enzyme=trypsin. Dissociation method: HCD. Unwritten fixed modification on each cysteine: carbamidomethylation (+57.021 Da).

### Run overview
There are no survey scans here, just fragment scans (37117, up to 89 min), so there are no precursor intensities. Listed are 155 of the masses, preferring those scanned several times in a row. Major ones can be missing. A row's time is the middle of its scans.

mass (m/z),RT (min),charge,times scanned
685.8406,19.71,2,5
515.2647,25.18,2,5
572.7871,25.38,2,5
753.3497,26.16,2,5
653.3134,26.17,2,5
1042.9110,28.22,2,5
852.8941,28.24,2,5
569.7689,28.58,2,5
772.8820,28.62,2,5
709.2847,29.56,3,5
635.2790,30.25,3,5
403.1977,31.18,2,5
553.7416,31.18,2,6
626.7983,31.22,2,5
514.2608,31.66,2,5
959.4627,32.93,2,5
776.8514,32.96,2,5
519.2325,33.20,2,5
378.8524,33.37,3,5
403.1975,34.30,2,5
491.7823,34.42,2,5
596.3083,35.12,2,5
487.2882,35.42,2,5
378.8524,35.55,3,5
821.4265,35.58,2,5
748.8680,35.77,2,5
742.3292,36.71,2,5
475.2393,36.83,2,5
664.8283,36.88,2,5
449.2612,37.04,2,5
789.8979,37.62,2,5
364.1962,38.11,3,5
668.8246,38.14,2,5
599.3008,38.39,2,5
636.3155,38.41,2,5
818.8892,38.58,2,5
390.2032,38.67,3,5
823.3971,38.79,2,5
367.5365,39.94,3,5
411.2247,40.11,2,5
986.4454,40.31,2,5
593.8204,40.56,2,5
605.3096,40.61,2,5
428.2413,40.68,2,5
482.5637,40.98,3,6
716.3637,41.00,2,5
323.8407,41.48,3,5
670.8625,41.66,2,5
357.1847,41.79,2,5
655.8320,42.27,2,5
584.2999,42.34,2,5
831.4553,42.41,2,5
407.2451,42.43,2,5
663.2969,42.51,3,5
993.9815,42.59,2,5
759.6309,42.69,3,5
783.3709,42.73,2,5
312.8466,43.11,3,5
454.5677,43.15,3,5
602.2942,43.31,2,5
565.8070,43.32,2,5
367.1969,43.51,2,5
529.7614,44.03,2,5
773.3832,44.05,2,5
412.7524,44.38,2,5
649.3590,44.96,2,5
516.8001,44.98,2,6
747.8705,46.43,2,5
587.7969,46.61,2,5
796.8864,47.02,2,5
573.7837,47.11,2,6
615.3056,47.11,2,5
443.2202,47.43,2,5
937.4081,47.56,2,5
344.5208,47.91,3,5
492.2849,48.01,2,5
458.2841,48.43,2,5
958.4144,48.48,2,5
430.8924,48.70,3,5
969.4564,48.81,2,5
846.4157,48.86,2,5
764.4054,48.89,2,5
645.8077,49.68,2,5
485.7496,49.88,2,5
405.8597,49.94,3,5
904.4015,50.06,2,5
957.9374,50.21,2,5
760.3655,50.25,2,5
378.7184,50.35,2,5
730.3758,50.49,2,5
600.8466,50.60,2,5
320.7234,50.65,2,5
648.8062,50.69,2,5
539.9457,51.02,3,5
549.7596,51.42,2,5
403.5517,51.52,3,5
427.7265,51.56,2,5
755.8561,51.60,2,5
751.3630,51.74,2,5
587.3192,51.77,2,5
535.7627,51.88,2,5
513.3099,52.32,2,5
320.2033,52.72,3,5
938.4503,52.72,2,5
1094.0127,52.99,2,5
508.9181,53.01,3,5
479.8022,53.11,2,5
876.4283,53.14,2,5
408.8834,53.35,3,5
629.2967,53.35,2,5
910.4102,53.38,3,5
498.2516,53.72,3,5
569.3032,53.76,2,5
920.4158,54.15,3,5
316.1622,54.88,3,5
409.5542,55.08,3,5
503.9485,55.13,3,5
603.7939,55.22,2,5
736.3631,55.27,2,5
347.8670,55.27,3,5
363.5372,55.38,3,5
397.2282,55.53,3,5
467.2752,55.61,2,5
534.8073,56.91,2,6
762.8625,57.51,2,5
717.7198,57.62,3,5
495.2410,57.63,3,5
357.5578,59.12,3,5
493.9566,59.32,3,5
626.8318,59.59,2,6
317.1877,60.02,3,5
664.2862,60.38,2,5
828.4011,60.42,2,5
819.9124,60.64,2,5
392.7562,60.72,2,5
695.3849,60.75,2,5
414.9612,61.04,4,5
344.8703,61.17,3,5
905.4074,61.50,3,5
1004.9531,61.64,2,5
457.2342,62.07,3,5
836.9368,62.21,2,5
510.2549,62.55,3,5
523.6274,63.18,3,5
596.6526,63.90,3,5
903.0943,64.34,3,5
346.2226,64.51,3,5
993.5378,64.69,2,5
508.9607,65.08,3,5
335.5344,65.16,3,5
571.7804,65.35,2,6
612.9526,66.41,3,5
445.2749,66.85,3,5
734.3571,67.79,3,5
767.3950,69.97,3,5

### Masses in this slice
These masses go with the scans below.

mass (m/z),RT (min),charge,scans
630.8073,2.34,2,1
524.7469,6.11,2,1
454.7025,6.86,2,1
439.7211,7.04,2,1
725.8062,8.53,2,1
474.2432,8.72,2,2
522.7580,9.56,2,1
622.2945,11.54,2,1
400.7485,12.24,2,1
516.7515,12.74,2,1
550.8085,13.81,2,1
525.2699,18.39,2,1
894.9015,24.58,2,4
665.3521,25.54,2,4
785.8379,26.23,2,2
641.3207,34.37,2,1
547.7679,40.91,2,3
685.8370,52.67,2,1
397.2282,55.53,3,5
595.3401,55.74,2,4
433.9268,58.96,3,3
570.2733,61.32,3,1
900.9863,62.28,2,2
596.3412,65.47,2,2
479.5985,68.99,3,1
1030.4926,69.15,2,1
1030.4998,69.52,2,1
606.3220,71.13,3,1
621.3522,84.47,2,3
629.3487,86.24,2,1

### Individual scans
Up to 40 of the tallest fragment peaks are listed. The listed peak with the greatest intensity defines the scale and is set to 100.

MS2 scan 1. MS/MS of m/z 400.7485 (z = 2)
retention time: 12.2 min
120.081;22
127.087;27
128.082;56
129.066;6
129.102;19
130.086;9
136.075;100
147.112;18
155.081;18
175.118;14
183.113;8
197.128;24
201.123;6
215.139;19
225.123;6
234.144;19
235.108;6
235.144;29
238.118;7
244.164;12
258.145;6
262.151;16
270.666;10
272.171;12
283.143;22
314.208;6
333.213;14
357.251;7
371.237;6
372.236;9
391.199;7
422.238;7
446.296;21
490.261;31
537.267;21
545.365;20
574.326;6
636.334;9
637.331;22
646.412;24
Putative IDs:
1. GPTVIVSK, confident
Labelled peaks:
m/z 127.09: a2
m/z 129.10: y1-H2O
m/z 130.09: y1-NH3
m/z 147.11: y1
m/z 155.08: b2
m/z 215.14: y4-NH3^2
m/z 234.14: y2
m/z 238.12: b3-H2O
m/z 314.21: int. TVI
m/z 333.21: y3
m/z 372.24: y7^2
m/z 446.30: y4
m/z 545.37: y5
m/z 646.41: y6

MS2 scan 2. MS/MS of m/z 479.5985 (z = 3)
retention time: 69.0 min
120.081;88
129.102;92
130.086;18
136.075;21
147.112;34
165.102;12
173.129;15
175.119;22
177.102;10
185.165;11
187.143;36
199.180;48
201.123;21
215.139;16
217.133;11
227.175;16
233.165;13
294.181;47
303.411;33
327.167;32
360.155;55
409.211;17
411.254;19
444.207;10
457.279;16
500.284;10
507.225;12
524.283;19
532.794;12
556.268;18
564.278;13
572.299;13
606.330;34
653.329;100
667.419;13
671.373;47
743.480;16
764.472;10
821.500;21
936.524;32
Putative IDs:
1. VKQTVDIPFDFK, confident
Labelled peaks:
m/z 120.08: imm(F)
m/z 129.10: y1-H2O
m/z 130.09: y1-NH3
m/z 147.11: y1
m/z 294.18: y2
m/z 327.17: y5^2
m/z 360.16: int. PFD
m/z 409.21: y3
m/z 444.21: int. QTVD
m/z 457.28: b4
m/z 507.23: int. PFDF
m/z 556.27: y4
m/z 572.30: b10^2
m/z 653.33: y5
m/z 671.37: b6

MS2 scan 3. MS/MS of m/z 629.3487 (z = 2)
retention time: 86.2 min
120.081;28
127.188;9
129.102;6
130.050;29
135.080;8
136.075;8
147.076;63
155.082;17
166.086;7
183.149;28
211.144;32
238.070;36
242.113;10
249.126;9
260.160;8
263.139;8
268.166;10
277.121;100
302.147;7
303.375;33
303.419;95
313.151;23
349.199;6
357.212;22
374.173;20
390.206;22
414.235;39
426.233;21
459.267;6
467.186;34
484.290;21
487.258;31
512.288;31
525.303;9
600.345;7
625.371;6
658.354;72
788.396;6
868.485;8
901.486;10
Putative IDs:
1. IM[Dioxidation]IPLPFGPLQ, fairly confident
Labelled peaks:
m/z 120.08: imm(F)
m/z 130.05: y1-NH3
m/z 147.08: y1
m/z 155.08: int. GP
m/z 183.15: int. IP-CO
m/z 211.14: int. IP
m/z 249.13: a2
m/z 260.16: y2
m/z 268.17: int. GPL
m/z 277.12: b2
m/z 302.15: int. PFG
m/z 357.21: y3
m/z 374.17: int. M[Dioxidation]IP
m/z 390.21: b3
m/z 414.24: y4
m/z 459.27: a4
m/z 487.26: b4
m/z 512.29: int. PLPFG
m/z 600.35: b5
m/z 658.35: y6
m/z 868.49: y8
m/z 901.49: b8

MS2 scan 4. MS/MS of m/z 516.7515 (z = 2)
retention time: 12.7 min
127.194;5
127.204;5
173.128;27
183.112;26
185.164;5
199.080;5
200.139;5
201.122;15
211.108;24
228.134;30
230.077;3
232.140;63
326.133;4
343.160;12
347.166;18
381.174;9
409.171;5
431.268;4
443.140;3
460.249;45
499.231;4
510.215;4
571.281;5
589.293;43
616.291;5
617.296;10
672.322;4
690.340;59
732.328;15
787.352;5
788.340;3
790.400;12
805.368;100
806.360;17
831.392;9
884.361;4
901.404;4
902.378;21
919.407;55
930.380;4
Putative IDs:
1. LNDTELDGR, confident
Labelled peaks:
m/z 200.14: a2
m/z 211.11: b2-NH3
m/z 228.13: b2
m/z 230.08: int. ND
m/z 232.14: y2
m/z 326.13: b3-NH3
m/z 343.16: b3
m/z 347.17: y3
m/z 460.25: y4
m/z 571.28: y5-H2O
m/z 589.29: y5
m/z 690.34: y6
m/z 787.35: y7-H2O
m/z 788.34: y7-NH3
m/z 805.37: y7
m/z 901.40: y8-H2O
m/z 902.38: y8-NH3
m/z 919.41: y8

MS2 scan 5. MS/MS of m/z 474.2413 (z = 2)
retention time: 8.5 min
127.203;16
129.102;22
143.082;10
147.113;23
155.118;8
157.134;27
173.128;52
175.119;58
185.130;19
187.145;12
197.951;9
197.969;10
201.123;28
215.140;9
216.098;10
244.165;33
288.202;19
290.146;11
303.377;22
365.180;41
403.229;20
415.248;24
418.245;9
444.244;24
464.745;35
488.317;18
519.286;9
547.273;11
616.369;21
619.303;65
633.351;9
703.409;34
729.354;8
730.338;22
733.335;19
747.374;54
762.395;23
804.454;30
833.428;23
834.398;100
Putative IDs:
1. LSQSEIDR, confident
Labelled peaks:
m/z 173.13: a2
m/z 175.12: y1
m/z 201.12: b2
m/z 216.10: int. SQ
m/z 290.15: y2
m/z 365.18: y6-H2O^2
m/z 403.23: y3
m/z 619.30: y5
m/z 729.35: y6-H2O
m/z 730.34: y6-NH3
m/z 834.40: y7

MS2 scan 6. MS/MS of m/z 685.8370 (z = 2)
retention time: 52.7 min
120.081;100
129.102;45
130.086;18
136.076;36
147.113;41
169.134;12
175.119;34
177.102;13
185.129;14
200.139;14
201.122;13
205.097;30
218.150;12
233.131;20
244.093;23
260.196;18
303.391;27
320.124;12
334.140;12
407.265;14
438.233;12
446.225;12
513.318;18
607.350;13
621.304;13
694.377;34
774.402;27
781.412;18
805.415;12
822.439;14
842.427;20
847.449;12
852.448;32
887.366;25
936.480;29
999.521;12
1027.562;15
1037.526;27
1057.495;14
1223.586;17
Putative IDs:
1. FGETNQSAEFLK, confident
Labelled peaks:
m/z 120.08: imm(F)
m/z 129.10: y1-H2O
m/z 130.09: y1-NH3
m/z 147.11: y1
m/z 177.10: a2
m/z 205.10: b2
m/z 260.20: y2
m/z 334.14: b3
m/z 407.27: y3
m/z 607.35: y5
m/z 694.38: y6
m/z 805.42: y7-NH3
m/z 822.44: y7
m/z 936.48: y8
m/z 1037.53: y9
m/z 1223.59: y11

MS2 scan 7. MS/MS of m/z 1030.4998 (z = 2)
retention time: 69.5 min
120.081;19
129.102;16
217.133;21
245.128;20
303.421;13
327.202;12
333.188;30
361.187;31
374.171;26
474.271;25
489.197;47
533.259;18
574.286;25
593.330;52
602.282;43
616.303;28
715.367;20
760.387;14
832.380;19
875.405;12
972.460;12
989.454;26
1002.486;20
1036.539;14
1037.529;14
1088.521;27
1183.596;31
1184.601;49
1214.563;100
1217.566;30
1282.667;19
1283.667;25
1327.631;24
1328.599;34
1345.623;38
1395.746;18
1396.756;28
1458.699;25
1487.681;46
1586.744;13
Putative IDs:
1. PFEDLIQEVNDNIEQEK, confident
Labelled peaks:
m/z 120.08: imm(F)
m/z 129.10: y1-H2O
m/z 217.13: a2
m/z 245.13: b2
m/z 374.17: b3
m/z 489.20: b4
m/z 533.26: y4
m/z 574.29: a5
m/z 602.28: b5
m/z 715.37: b6
m/z 760.39: y6
m/z 875.41: y7
m/z 972.46: b8
m/z 989.45: y8
m/z 1088.52: y9
m/z 1217.57: y10
m/z 1328.60: y11-NH3
m/z 1345.62: y11
m/z 1458.70: y12

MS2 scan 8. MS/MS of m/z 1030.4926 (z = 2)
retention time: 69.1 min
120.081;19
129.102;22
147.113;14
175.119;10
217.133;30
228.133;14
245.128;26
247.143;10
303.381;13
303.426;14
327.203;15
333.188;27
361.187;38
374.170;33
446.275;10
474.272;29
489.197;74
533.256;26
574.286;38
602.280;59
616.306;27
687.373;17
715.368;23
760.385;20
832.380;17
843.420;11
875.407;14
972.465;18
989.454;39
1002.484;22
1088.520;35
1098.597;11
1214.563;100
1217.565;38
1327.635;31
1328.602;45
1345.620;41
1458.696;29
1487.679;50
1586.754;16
Same precursor as scan 7 and at about the same time. Recurring here: scan 7's y4, y6, y7, y8, y9, y10, y11 and y12.
Putative IDs:
1. PFEDLIQEVNDNIEQEK, confident
Labelled peaks:
m/z 120.08: imm(F)
m/z 129.10: y1-H2O
m/z 147.11: y1
m/z 217.13: a2
m/z 228.13: int. NI
m/z 245.13: b2
m/z 374.17: b3
m/z 489.20: b4
m/z 533.26: y4
m/z 574.29: a5
m/z 602.28: b5
m/z 687.37: a6
m/z 715.37: b6
m/z 760.39: y6
m/z 843.42: b7
m/z 875.41: y7
m/z 972.47: b8
m/z 989.45: y8
m/z 1088.52: y9
m/z 1217.57: y10
m/z 1328.60: y11-NH3
m/z 1345.62: y11
m/z 1458.70: y12

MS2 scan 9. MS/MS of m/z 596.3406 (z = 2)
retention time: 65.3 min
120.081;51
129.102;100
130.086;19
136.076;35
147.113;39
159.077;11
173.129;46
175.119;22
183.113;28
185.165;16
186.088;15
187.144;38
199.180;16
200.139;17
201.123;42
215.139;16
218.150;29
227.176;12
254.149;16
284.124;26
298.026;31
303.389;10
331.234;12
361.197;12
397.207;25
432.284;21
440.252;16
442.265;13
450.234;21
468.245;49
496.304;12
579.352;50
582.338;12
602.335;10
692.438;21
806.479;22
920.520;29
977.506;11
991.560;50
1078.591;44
Putative IDs:
1. LSANNIFTIAK, confident
Labelled peaks:
m/z 120.08: imm(F)
m/z 129.10: y1-H2O
m/z 130.09: y1-NH3
m/z 147.11: y1
m/z 159.08: int. SA
m/z 173.13: a2
m/z 183.11: b2-H2O
m/z 186.09: int. AN
m/z 187.14: int. TI-CO
m/z 200.14: y2-H2O
m/z 201.12: b2
m/z 215.14: int. TI
m/z 218.15: y2
m/z 254.15: b3-H2O
m/z 331.23: y3
m/z 432.28: y4
m/z 579.35: y5
m/z 692.44: y6
m/z 806.48: y7
m/z 920.52: y8
m/z 991.56: y9
m/z 1078.59: y10

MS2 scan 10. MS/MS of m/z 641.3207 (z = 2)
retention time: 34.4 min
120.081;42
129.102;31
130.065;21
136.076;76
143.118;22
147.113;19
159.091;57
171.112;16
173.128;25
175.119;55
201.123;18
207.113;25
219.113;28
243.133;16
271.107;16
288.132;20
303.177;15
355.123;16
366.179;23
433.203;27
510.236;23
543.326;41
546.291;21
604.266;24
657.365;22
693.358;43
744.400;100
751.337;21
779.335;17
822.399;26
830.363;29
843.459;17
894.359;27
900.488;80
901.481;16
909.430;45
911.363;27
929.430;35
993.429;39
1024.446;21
Putative IDs:
1. YAM[Oxidation]GVSNPSALR, confident
Labelled peaks:
m/z 136.08: imm(Y)
m/z 175.12: y1
m/z 207.11: a2
m/z 543.33: y5
m/z 657.37: y6
m/z 744.40: y7
m/z 843.46: y8
m/z 900.49: y9

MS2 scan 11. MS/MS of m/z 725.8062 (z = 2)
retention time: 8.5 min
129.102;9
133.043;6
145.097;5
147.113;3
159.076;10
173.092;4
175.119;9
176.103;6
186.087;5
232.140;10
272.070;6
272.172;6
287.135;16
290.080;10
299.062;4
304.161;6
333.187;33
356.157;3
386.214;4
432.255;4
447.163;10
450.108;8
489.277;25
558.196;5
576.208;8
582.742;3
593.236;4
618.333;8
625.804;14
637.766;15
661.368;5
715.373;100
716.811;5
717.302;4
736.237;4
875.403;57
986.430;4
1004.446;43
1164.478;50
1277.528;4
Putative IDs:
1. TGQCECPEGVTGR, confident
Labelled peaks:
m/z 133.04: imm(C(cam))
m/z 159.08: b2
m/z 175.12: y1
m/z 186.09: int. GQ
m/z 232.14: y2
m/z 272.07: int. CE-H2O
m/z 287.14: b3
m/z 290.08: int. CE
m/z 333.19: y3
m/z 432.26: y4
m/z 447.16: b4
m/z 450.11: int. CEC
m/z 489.28: y5
m/z 558.20: b5-H2O
m/z 576.21: b5
m/z 582.74: y10^2
m/z 637.77: y11-H2O^2
m/z 715.37: y7
m/z 736.24: b6
m/z 875.40: y8
m/z 986.43: y9-H2O
m/z 1004.45: y9
m/z 1164.48: y10

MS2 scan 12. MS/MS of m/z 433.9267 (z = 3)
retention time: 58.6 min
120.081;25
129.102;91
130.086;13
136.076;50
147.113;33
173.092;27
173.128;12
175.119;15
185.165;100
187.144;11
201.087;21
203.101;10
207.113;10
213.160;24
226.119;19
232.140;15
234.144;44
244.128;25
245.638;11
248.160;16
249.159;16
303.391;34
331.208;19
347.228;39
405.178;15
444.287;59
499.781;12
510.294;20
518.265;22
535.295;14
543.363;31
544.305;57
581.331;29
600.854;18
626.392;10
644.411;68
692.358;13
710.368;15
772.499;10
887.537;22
Putative IDs:
1. VIAEDKTVIVGR, confident
Labelled peaks:
m/z 173.09: int. AE-CO
m/z 175.12: y1
m/z 185.17: a2
m/z 201.09: int. AE
m/z 213.16: b2
m/z 232.14: y2
m/z 244.13: int. DK
m/z 331.21: y3
m/z 444.29: y4
m/z 499.78: y9-H2O^2
m/z 535.30: y10-H2O^2
m/z 543.36: y5
m/z 544.31: y10^2
m/z 600.85: y11^2
m/z 626.39: y6-H2O
m/z 644.41: y6
m/z 772.50: y7
m/z 887.54: y8
Probable second peptide in the scan: M[Oxidation]KEIAEAYLSK (3+, m/z 433.56): y1 147.11, y2 234.14, y3 347.23, b3 405.18, y4 510.29, b4 518.27, y5 581.33, y6 710.37

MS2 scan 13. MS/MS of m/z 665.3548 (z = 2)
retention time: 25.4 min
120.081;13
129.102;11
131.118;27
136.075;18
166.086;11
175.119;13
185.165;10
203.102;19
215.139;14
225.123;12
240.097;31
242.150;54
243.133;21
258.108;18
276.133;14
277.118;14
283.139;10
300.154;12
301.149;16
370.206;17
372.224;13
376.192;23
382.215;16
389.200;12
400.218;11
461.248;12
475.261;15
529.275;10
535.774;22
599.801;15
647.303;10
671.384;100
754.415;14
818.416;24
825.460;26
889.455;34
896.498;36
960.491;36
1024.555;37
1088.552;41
Putative IDs:
1. LQQAAM[Oxidation]PVVSNR, confident
Labelled peaks:
m/z 175.12: y1
m/z 225.12: b2-NH3
m/z 242.15: b2
m/z 283.14: int. VSN-H2O
m/z 301.15: int. VSN
m/z 370.21: b3
m/z 376.19: y3
m/z 400.22: int. VVSN
m/z 475.26: y4
m/z 535.77: y10-H2O^2
m/z 599.80: y11-H2O^2
m/z 671.38: y6
m/z 754.42: y7-CH4SO
m/z 818.42: y7
m/z 825.46: y8-CH4SO
m/z 889.46: y8
m/z 896.50: y9-CH4SO
m/z 960.49: y9
m/z 1024.56: y10-CH4SO
m/z 1088.55: y10

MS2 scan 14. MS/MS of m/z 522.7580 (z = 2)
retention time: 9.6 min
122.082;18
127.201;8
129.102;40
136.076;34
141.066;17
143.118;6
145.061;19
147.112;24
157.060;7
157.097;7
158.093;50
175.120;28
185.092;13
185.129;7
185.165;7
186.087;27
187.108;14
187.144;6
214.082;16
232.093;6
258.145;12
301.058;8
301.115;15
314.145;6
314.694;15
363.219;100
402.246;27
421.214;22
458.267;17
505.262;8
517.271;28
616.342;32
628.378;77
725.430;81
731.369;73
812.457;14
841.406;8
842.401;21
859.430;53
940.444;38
Putative IDs:
1. NAQDVDLNR, confident
Labelled peaks:
m/z 158.09: a2
m/z 175.12: y1
m/z 186.09: b2
m/z 314.15: b3
m/z 402.25: y3
m/z 421.21: y7-H2O^2
m/z 517.27: y4
m/z 616.34: y5
m/z 731.37: y6
m/z 841.41: y7-H2O
m/z 842.40: y7-NH3
m/z 859.43: y7

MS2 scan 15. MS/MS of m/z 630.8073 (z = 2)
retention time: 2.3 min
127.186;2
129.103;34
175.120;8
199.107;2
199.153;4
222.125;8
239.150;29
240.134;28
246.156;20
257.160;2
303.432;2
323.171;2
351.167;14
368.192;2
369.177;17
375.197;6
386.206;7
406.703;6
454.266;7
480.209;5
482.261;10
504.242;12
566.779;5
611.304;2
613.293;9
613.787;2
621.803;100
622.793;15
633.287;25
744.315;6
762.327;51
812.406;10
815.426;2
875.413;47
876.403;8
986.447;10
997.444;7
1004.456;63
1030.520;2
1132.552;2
Putative IDs:
1. QKEIEEEEAR, confident
Labelled peaks:
m/z 175.12: y1
m/z 239.15: b2-H2O
m/z 240.13: b2-NH3
m/z 246.16: y2
m/z 257.16: b2
m/z 368.19: b3-H2O
m/z 369.18: b3-NH3
m/z 375.20: y3
m/z 386.21: b3
m/z 482.26: b4-NH3
m/z 504.24: y4
m/z 566.78: y9^2
m/z 611.30: b5-NH3
m/z 621.80: p-H2O^2
m/z 633.29: y5
m/z 744.32: y6-H2O
m/z 762.33: y6
m/z 875.41: y7
m/z 986.45: y8-H2O
m/z 997.44: b8-H2O
m/z 1004.46: y8
m/z 1132.55: y9

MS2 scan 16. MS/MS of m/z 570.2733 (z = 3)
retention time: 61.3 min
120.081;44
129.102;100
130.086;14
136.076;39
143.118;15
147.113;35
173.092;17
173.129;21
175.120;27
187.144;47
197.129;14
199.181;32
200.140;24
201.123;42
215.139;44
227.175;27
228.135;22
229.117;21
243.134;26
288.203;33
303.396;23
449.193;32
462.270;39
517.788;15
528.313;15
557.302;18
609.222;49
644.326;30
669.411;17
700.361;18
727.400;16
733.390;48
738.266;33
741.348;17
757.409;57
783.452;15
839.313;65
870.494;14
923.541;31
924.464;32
Putative IDs:
1. KTADLDIITECGCGR, confident
Labelled peaks:
m/z 175.12: y1
m/z 449.19: y4
m/z 609.22: y5
m/z 644.33: b6
m/z 738.27: y6
m/z 757.41: b7
m/z 839.31: y7
m/z 870.49: b8

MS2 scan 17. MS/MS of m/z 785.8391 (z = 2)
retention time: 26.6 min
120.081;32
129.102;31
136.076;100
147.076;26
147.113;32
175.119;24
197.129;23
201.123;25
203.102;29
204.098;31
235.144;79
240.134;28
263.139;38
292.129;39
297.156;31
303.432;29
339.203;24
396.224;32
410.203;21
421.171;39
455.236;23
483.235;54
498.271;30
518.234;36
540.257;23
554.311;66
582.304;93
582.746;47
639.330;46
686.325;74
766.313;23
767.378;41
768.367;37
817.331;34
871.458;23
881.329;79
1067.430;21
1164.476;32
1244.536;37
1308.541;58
Putative IDs:
1. VYSGPSVDEEEGM[Oxidation]R, fairly confident
Labelled peaks:
m/z 136.08: imm(Y)
m/z 175.12: y1
m/z 235.14: a2
m/z 263.14: b2
m/z 582.75: y10^2
m/z 817.33: y7-CH4SO
m/z 881.33: y7
m/z 1067.43: y9
m/z 1164.48: y10
m/z 1244.54: y12-CH4SO
m/z 1308.54: y12

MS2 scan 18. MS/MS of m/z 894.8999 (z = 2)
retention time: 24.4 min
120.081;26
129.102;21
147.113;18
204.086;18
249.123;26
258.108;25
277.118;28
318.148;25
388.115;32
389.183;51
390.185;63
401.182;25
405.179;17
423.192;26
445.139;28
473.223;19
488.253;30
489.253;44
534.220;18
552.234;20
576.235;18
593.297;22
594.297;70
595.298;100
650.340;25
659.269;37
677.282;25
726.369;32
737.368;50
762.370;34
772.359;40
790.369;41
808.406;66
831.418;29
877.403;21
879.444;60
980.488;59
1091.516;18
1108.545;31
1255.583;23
Putative IDs:
1. FEQEM[Oxidation]QTAASSSSLEK, confident
Labelled peaks:
m/z 120.08: imm(F)
m/z 129.10: y1-H2O
m/z 147.11: y1
m/z 249.12: a2
m/z 277.12: b2
m/z 405.18: b3
m/z 534.22: b4
m/z 650.34: y6
m/z 737.37: y7
m/z 808.41: y8
m/z 879.44: y9
m/z 980.49: y10
m/z 1091.52: y11-NH3
m/z 1108.55: y11
m/z 1255.58: y12

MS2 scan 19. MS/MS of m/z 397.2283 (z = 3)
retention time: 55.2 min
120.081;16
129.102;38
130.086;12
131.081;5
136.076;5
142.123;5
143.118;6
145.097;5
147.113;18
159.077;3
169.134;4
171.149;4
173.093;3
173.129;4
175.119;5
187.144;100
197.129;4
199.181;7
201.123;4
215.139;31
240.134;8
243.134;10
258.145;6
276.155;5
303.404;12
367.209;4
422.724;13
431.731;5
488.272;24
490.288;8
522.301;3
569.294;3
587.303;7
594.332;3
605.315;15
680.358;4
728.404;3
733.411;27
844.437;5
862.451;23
Putative IDs:
1. TIIEKDTLEK, confident
Labelled peaks:
m/z 129.10: y1-H2O
m/z 130.09: y1-NH3
m/z 147.11: y1
m/z 187.14: a2
m/z 197.13: b2-H2O
m/z 215.14: b2
m/z 243.13: int. IE
m/z 258.15: y2-H2O
m/z 276.16: y2
m/z 367.21: y6^2
m/z 422.72: y7-H2O^2
m/z 431.73: y7^2
m/z 488.27: y8^2
m/z 490.29: y4
m/z 587.30: y5-H2O
m/z 605.32: y5
m/z 733.41: y6
m/z 844.44: y7-H2O
m/z 862.45: y7

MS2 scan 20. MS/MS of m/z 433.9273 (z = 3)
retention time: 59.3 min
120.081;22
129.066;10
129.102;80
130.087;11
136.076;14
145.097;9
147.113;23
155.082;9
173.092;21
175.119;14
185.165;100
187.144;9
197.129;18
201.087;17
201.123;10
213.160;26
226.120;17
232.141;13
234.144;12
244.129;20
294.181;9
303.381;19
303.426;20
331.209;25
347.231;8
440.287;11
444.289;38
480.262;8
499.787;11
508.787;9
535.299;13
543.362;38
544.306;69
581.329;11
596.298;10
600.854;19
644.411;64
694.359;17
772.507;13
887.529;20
The same precursor as scan 12. Shared peaks include scan 12's y3, y4, y5, y6, y7, y8, y10^2 and y11^2.
Putative IDs:
1. VIAEDKTVIVGR, confident
Labelled peaks:
m/z 173.09: int. AE-CO
m/z 175.12: y1
m/z 185.17: a2
m/z 201.09: int. AE
m/z 201.12: int. TV
m/z 213.16: b2
m/z 232.14: y2
m/z 244.13: int. DK
m/z 331.21: y3
m/z 444.29: y4
m/z 499.79: y9-H2O^2
m/z 508.79: y9^2
m/z 535.30: y10-H2O^2
m/z 543.36: y5
m/z 544.31: y10^2
m/z 600.85: y11^2
m/z 644.41: y6
m/z 772.51: y7
m/z 887.53: y8

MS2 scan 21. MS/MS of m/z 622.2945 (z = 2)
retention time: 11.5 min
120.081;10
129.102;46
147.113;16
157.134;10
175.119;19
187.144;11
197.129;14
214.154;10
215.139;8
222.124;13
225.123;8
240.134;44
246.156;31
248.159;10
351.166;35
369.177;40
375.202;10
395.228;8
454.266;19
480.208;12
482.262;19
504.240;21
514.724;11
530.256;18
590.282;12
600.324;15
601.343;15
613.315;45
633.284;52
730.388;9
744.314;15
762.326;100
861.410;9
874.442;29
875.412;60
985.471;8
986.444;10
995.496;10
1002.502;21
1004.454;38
Compared with scan 15, the neutral mass is about 17.03 Da lighter. Recurring here: that scan's y1, y2, y3, y4, y5, y6, y7 and y8. Moved by the same mass: that scan's b2 to 240.13, b3 to 369.18.
Putative IDs:
1. [Gln->pyro-Glu]-QKEIEEEEAR, confident
Labelled peaks:
m/z 175.12: y1
m/z 222.12: b2-H2O
m/z 240.13: b2
m/z 246.16: y2
m/z 351.17: b3-H2O
m/z 369.18: b3
m/z 375.20: y3
m/z 454.27: a4
m/z 482.26: b4
m/z 504.24: y4
m/z 633.28: y5
m/z 744.31: y6-H2O
m/z 762.33: y6
m/z 875.41: y7
m/z 986.44: y8-H2O
m/z 1004.45: y8

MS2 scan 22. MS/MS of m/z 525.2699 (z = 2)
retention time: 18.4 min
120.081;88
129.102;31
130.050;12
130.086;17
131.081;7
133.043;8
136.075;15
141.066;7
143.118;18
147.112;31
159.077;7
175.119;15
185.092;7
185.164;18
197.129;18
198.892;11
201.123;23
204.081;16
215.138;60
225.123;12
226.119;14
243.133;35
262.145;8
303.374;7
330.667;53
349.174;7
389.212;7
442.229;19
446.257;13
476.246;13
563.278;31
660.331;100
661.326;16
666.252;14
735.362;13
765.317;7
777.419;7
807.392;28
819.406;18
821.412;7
Putative IDs:
1. ELFPSGQGSK, confident
Labelled peaks:
m/z 120.08: imm(F)
m/z 129.10: y1-H2O
m/z 130.09: y1-NH3
m/z 147.11: y1
m/z 185.09: int. PS
m/z 215.14: a2
m/z 225.12: b2-H2O
m/z 243.13: b2
m/z 330.67: y7^2
m/z 476.25: y5
m/z 563.28: y6
m/z 660.33: y7
m/z 807.39: y8

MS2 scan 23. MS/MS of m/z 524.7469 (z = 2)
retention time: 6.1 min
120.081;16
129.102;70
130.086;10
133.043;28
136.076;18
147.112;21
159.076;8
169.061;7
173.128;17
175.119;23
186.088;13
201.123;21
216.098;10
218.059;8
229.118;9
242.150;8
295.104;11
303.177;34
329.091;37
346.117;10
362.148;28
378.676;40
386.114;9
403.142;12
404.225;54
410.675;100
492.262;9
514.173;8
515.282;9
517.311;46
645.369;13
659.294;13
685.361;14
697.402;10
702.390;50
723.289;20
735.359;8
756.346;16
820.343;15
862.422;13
Putative IDs:
1. EGCGQLTGAR, confident
Labelled peaks:
m/z 133.04: imm(C(cam))
m/z 159.08: a2
m/z 169.06: b2-H2O
m/z 175.12: y1
m/z 303.18: y3
m/z 329.09: b3-H2O
m/z 346.12: int. CGQ
m/z 386.11: b4-H2O
m/z 403.14: int. GCGQ
m/z 404.23: y4
m/z 514.17: b5-H2O
m/z 517.31: y5
m/z 645.37: y6
m/z 685.36: y7-NH3
m/z 702.39: y7
m/z 862.42: y8

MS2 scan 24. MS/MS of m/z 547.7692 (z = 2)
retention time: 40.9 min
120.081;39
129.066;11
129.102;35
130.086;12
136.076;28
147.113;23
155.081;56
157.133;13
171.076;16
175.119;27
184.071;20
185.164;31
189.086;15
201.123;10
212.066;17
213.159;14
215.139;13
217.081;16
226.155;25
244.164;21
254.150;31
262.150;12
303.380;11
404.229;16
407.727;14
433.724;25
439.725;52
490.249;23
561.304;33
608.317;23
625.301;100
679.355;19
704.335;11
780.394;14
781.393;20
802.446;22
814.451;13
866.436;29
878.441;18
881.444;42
Putative IDs:
1. TDPGVPAYM[Oxidation]K, tentative
Labelled peaks:
m/z 129.10: y1-H2O
m/z 130.09: y1-NH3
m/z 136.08: imm(Y)
m/z 147.11: y1
m/z 189.09: a2
m/z 217.08: b2
m/z 254.15: int. PGV
m/z 407.73: y8-CH4SO^2
m/z 439.73: y8^2
m/z 561.30: y5-CH4SO
m/z 625.30: y5
m/z 781.39: y7
m/z 878.44: y8

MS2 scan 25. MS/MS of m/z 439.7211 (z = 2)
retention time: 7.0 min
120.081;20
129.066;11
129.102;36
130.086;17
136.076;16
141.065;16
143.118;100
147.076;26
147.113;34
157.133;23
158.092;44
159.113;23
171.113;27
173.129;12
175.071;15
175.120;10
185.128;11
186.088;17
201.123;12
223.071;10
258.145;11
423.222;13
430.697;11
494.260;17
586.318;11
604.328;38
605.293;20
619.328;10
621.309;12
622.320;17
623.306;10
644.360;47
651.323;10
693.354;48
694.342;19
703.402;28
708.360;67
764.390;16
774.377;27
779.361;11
Putative IDs:
1. NAAQAFEK, confident
Labelled peaks:
m/z 120.08: imm(F)
m/z 129.10: y1-H2O
m/z 130.09: y1-NH3
m/z 147.11: y1
m/z 158.09: a2
m/z 186.09: b2
m/z 258.15: y2-H2O
m/z 423.22: y3
m/z 494.26: y4
m/z 605.29: y5-NH3
m/z 622.32: y5
m/z 693.35: y6
m/z 764.39: y7

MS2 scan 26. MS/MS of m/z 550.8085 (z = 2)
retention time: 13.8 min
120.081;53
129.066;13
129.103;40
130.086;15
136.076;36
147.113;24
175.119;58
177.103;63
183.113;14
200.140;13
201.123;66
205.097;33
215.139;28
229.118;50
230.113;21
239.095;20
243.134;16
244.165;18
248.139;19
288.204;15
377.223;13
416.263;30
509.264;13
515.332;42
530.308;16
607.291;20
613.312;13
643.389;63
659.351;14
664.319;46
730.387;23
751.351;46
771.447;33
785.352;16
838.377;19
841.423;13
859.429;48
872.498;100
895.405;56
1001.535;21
Putative IDs:
1. VETQQVQLR, confident
Labelled peaks:
m/z 175.12: y1
m/z 201.12: a2
m/z 229.12: b2
m/z 288.20: y2
m/z 416.26: y3
m/z 515.33: y4
m/z 643.39: y5
m/z 771.45: y6
m/z 872.50: y7
m/z 1001.54: y8

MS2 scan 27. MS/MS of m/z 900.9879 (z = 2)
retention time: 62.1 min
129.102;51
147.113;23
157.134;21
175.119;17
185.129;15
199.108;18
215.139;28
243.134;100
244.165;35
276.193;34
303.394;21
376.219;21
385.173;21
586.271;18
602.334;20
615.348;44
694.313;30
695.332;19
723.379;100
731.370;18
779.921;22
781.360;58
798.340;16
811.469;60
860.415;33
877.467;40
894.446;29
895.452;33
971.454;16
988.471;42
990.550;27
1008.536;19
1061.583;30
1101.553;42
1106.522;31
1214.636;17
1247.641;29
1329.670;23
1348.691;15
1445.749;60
Putative IDs:
1. LEIPTGEALTEATVTQK, confident
Labelled peaks:
m/z 129.10: y1-H2O
m/z 147.11: y1
m/z 215.14: a2
m/z 243.13: b2
m/z 376.22: y3
m/z 385.17: int. PTGE
m/z 723.38: y14^2
m/z 779.92: y15^2
m/z 877.47: y8
m/z 990.55: y9
m/z 1061.58: y10
m/z 1247.64: y12
m/z 1348.69: y13
m/z 1445.75: y14

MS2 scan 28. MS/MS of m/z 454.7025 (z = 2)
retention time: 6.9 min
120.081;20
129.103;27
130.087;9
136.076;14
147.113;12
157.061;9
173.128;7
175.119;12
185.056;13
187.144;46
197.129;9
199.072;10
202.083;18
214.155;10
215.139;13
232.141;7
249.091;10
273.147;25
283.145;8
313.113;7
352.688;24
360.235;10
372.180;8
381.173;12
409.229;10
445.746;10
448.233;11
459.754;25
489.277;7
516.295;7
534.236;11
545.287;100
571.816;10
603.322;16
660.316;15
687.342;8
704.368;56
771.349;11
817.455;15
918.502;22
Putative IDs:
1. M[Oxidation]TDPCIR, confident
Labelled peaks:
m/z 175.12: y1
m/z 249.09: b2
m/z 273.15: y4^2
m/z 372.18: y6-H2O^2
m/z 448.23: y3
m/z 545.29: y4
m/z 660.32: y5

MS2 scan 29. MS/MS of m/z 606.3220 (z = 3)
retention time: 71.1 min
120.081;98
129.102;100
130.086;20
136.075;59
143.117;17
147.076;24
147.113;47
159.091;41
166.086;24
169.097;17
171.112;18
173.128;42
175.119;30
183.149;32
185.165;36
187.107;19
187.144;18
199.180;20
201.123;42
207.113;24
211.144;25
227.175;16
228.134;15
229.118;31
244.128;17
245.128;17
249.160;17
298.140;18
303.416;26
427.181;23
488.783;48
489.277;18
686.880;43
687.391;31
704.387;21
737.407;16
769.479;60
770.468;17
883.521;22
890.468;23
Putative IDs:
1. EDVTPNNFLNILKGN[Deamidated]K, doubtful
2. EDVTPN[Deamidated]NFLNILKGNK, doubtful
3. EDVTPNN[Deamidated]FLNILKGNK, doubtful
4. EDVTPNNFLN[Deamidated]ILKGNK, doubtful
Labelled peaks, taking the likeliest candidate:
m/z 120.08: imm(F)
m/z 129.10: y1-H2O
m/z 130.09: y1-NH3
m/z 147.11: y1
m/z 244.13: y2-H2O
m/z 427.18: b4-H2O
m/z 686.88: y12^2
m/z 737.41: y13^2
m/z 883.52: y8-NH3

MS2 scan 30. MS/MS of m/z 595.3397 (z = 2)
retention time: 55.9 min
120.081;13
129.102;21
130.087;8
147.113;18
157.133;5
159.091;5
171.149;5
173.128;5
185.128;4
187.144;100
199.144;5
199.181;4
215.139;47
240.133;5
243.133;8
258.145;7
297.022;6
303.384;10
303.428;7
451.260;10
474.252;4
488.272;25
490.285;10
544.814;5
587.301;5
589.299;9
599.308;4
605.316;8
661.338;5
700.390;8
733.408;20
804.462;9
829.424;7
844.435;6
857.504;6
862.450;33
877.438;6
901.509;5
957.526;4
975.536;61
Same neutral mass as scan 19, in a different charge state. The peaks in common include that scan's b2, y1, y4, y5, y6, y7 and y8^2.
Putative IDs:
1. TIIEKDTLEK, confident
Labelled peaks:
m/z 129.10: y1-H2O
m/z 130.09: y1-NH3
m/z 147.11: y1
m/z 187.14: a2
m/z 215.14: b2
m/z 243.13: int. IE
m/z 258.15: y2-H2O
m/z 488.27: y8^2
m/z 490.29: y4
m/z 544.81: y9^2
m/z 587.30: y5-H2O
m/z 605.32: y5
m/z 700.39: b6
m/z 733.41: y6
m/z 844.44: y7-H2O
m/z 862.45: y7
m/z 957.53: y8-H2O
m/z 975.54: y8

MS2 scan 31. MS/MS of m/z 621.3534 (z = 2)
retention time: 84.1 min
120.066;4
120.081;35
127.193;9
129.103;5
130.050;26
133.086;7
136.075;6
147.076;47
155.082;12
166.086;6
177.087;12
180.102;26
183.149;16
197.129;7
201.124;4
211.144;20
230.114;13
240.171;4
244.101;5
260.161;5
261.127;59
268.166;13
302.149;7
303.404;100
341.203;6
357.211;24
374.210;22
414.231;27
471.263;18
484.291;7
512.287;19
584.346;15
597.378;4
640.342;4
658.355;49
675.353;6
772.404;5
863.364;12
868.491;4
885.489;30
Compared with scan 3, the neutral mass is about 15.99 Da lighter. The peaks in common include that scan's y1, y2, y3, y4, y6 and y8. Shifted by that mass: scan 3's b2 to 261.13, b3 to 374.21, b4 to 471.26, b5 to 584.35, b8 to 885.49.
Putative IDs:
1. IM[Oxidation]IPLPFGPLQ, confident
Labelled peaks:
m/z 120.08: imm(F)
m/z 130.05: y1-NH3
m/z 147.08: y1
m/z 155.08: int. GP
m/z 183.15: int. IP-CO
m/z 197.13: b2-CH4SO
m/z 211.14: int. IP
m/z 260.16: y2
m/z 261.13: b2
m/z 268.17: int. GPL
m/z 302.15: int. PFG
m/z 357.21: y3
m/z 374.21: b3
m/z 414.23: y4
m/z 471.26: b4
m/z 512.29: int. PLPFG
m/z 584.35: b5
m/z 658.36: y6
m/z 868.49: y8
m/z 885.49: b8

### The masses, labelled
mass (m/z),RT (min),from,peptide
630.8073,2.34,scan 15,QKEIEEEEAR
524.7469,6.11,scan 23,EGCGQLTGAR
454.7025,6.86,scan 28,M[Oxidation]TDPCIR
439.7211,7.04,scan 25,NAAQAFEK
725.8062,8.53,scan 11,TGQCECPEGVTGR
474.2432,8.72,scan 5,LSQSEIDR
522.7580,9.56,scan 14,NAQDVDLNR
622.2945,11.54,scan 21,[Gln->pyro-Glu]-QKEIEEEEAR
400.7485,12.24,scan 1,GPTVIVSK
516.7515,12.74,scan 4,LNDTELDGR
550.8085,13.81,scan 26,VETQQVQLR
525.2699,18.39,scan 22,ELFPSGQGSK
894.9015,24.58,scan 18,FEQEM[Oxidation]QTAASSSSLEK
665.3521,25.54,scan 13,LQQAAM[Oxidation]PVVSNR
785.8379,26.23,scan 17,VYSGPSVDEEEGM[Oxidation]R
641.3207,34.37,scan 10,YAM[Oxidation]GVSNPSALR
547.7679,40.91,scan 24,TDPGVPAYM[Oxidation]K (only a guess)
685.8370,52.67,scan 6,FGETNQSAEFLK
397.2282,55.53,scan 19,TIIEKDTLEK
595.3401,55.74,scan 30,TIIEKDTLEK
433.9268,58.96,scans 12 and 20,VIAEDKTVIVGR
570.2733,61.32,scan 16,KTADLDIITECGCGR
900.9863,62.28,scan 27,LEIPTGEALTEATVTQK
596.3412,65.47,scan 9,LSANNIFTIAK
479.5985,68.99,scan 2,VKQTVDIPFDFK
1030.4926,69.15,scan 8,PFEDLIQEVNDNIEQEK
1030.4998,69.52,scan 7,PFEDLIQEVNDNIEQEK
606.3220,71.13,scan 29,EDVTPNNFLNILKGN[Deamidated]K (only a guess)
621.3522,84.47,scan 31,IM[Oxidation]IPLPFGPLQ
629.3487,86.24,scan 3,IM[Dioxidation]IPLPFGPLQ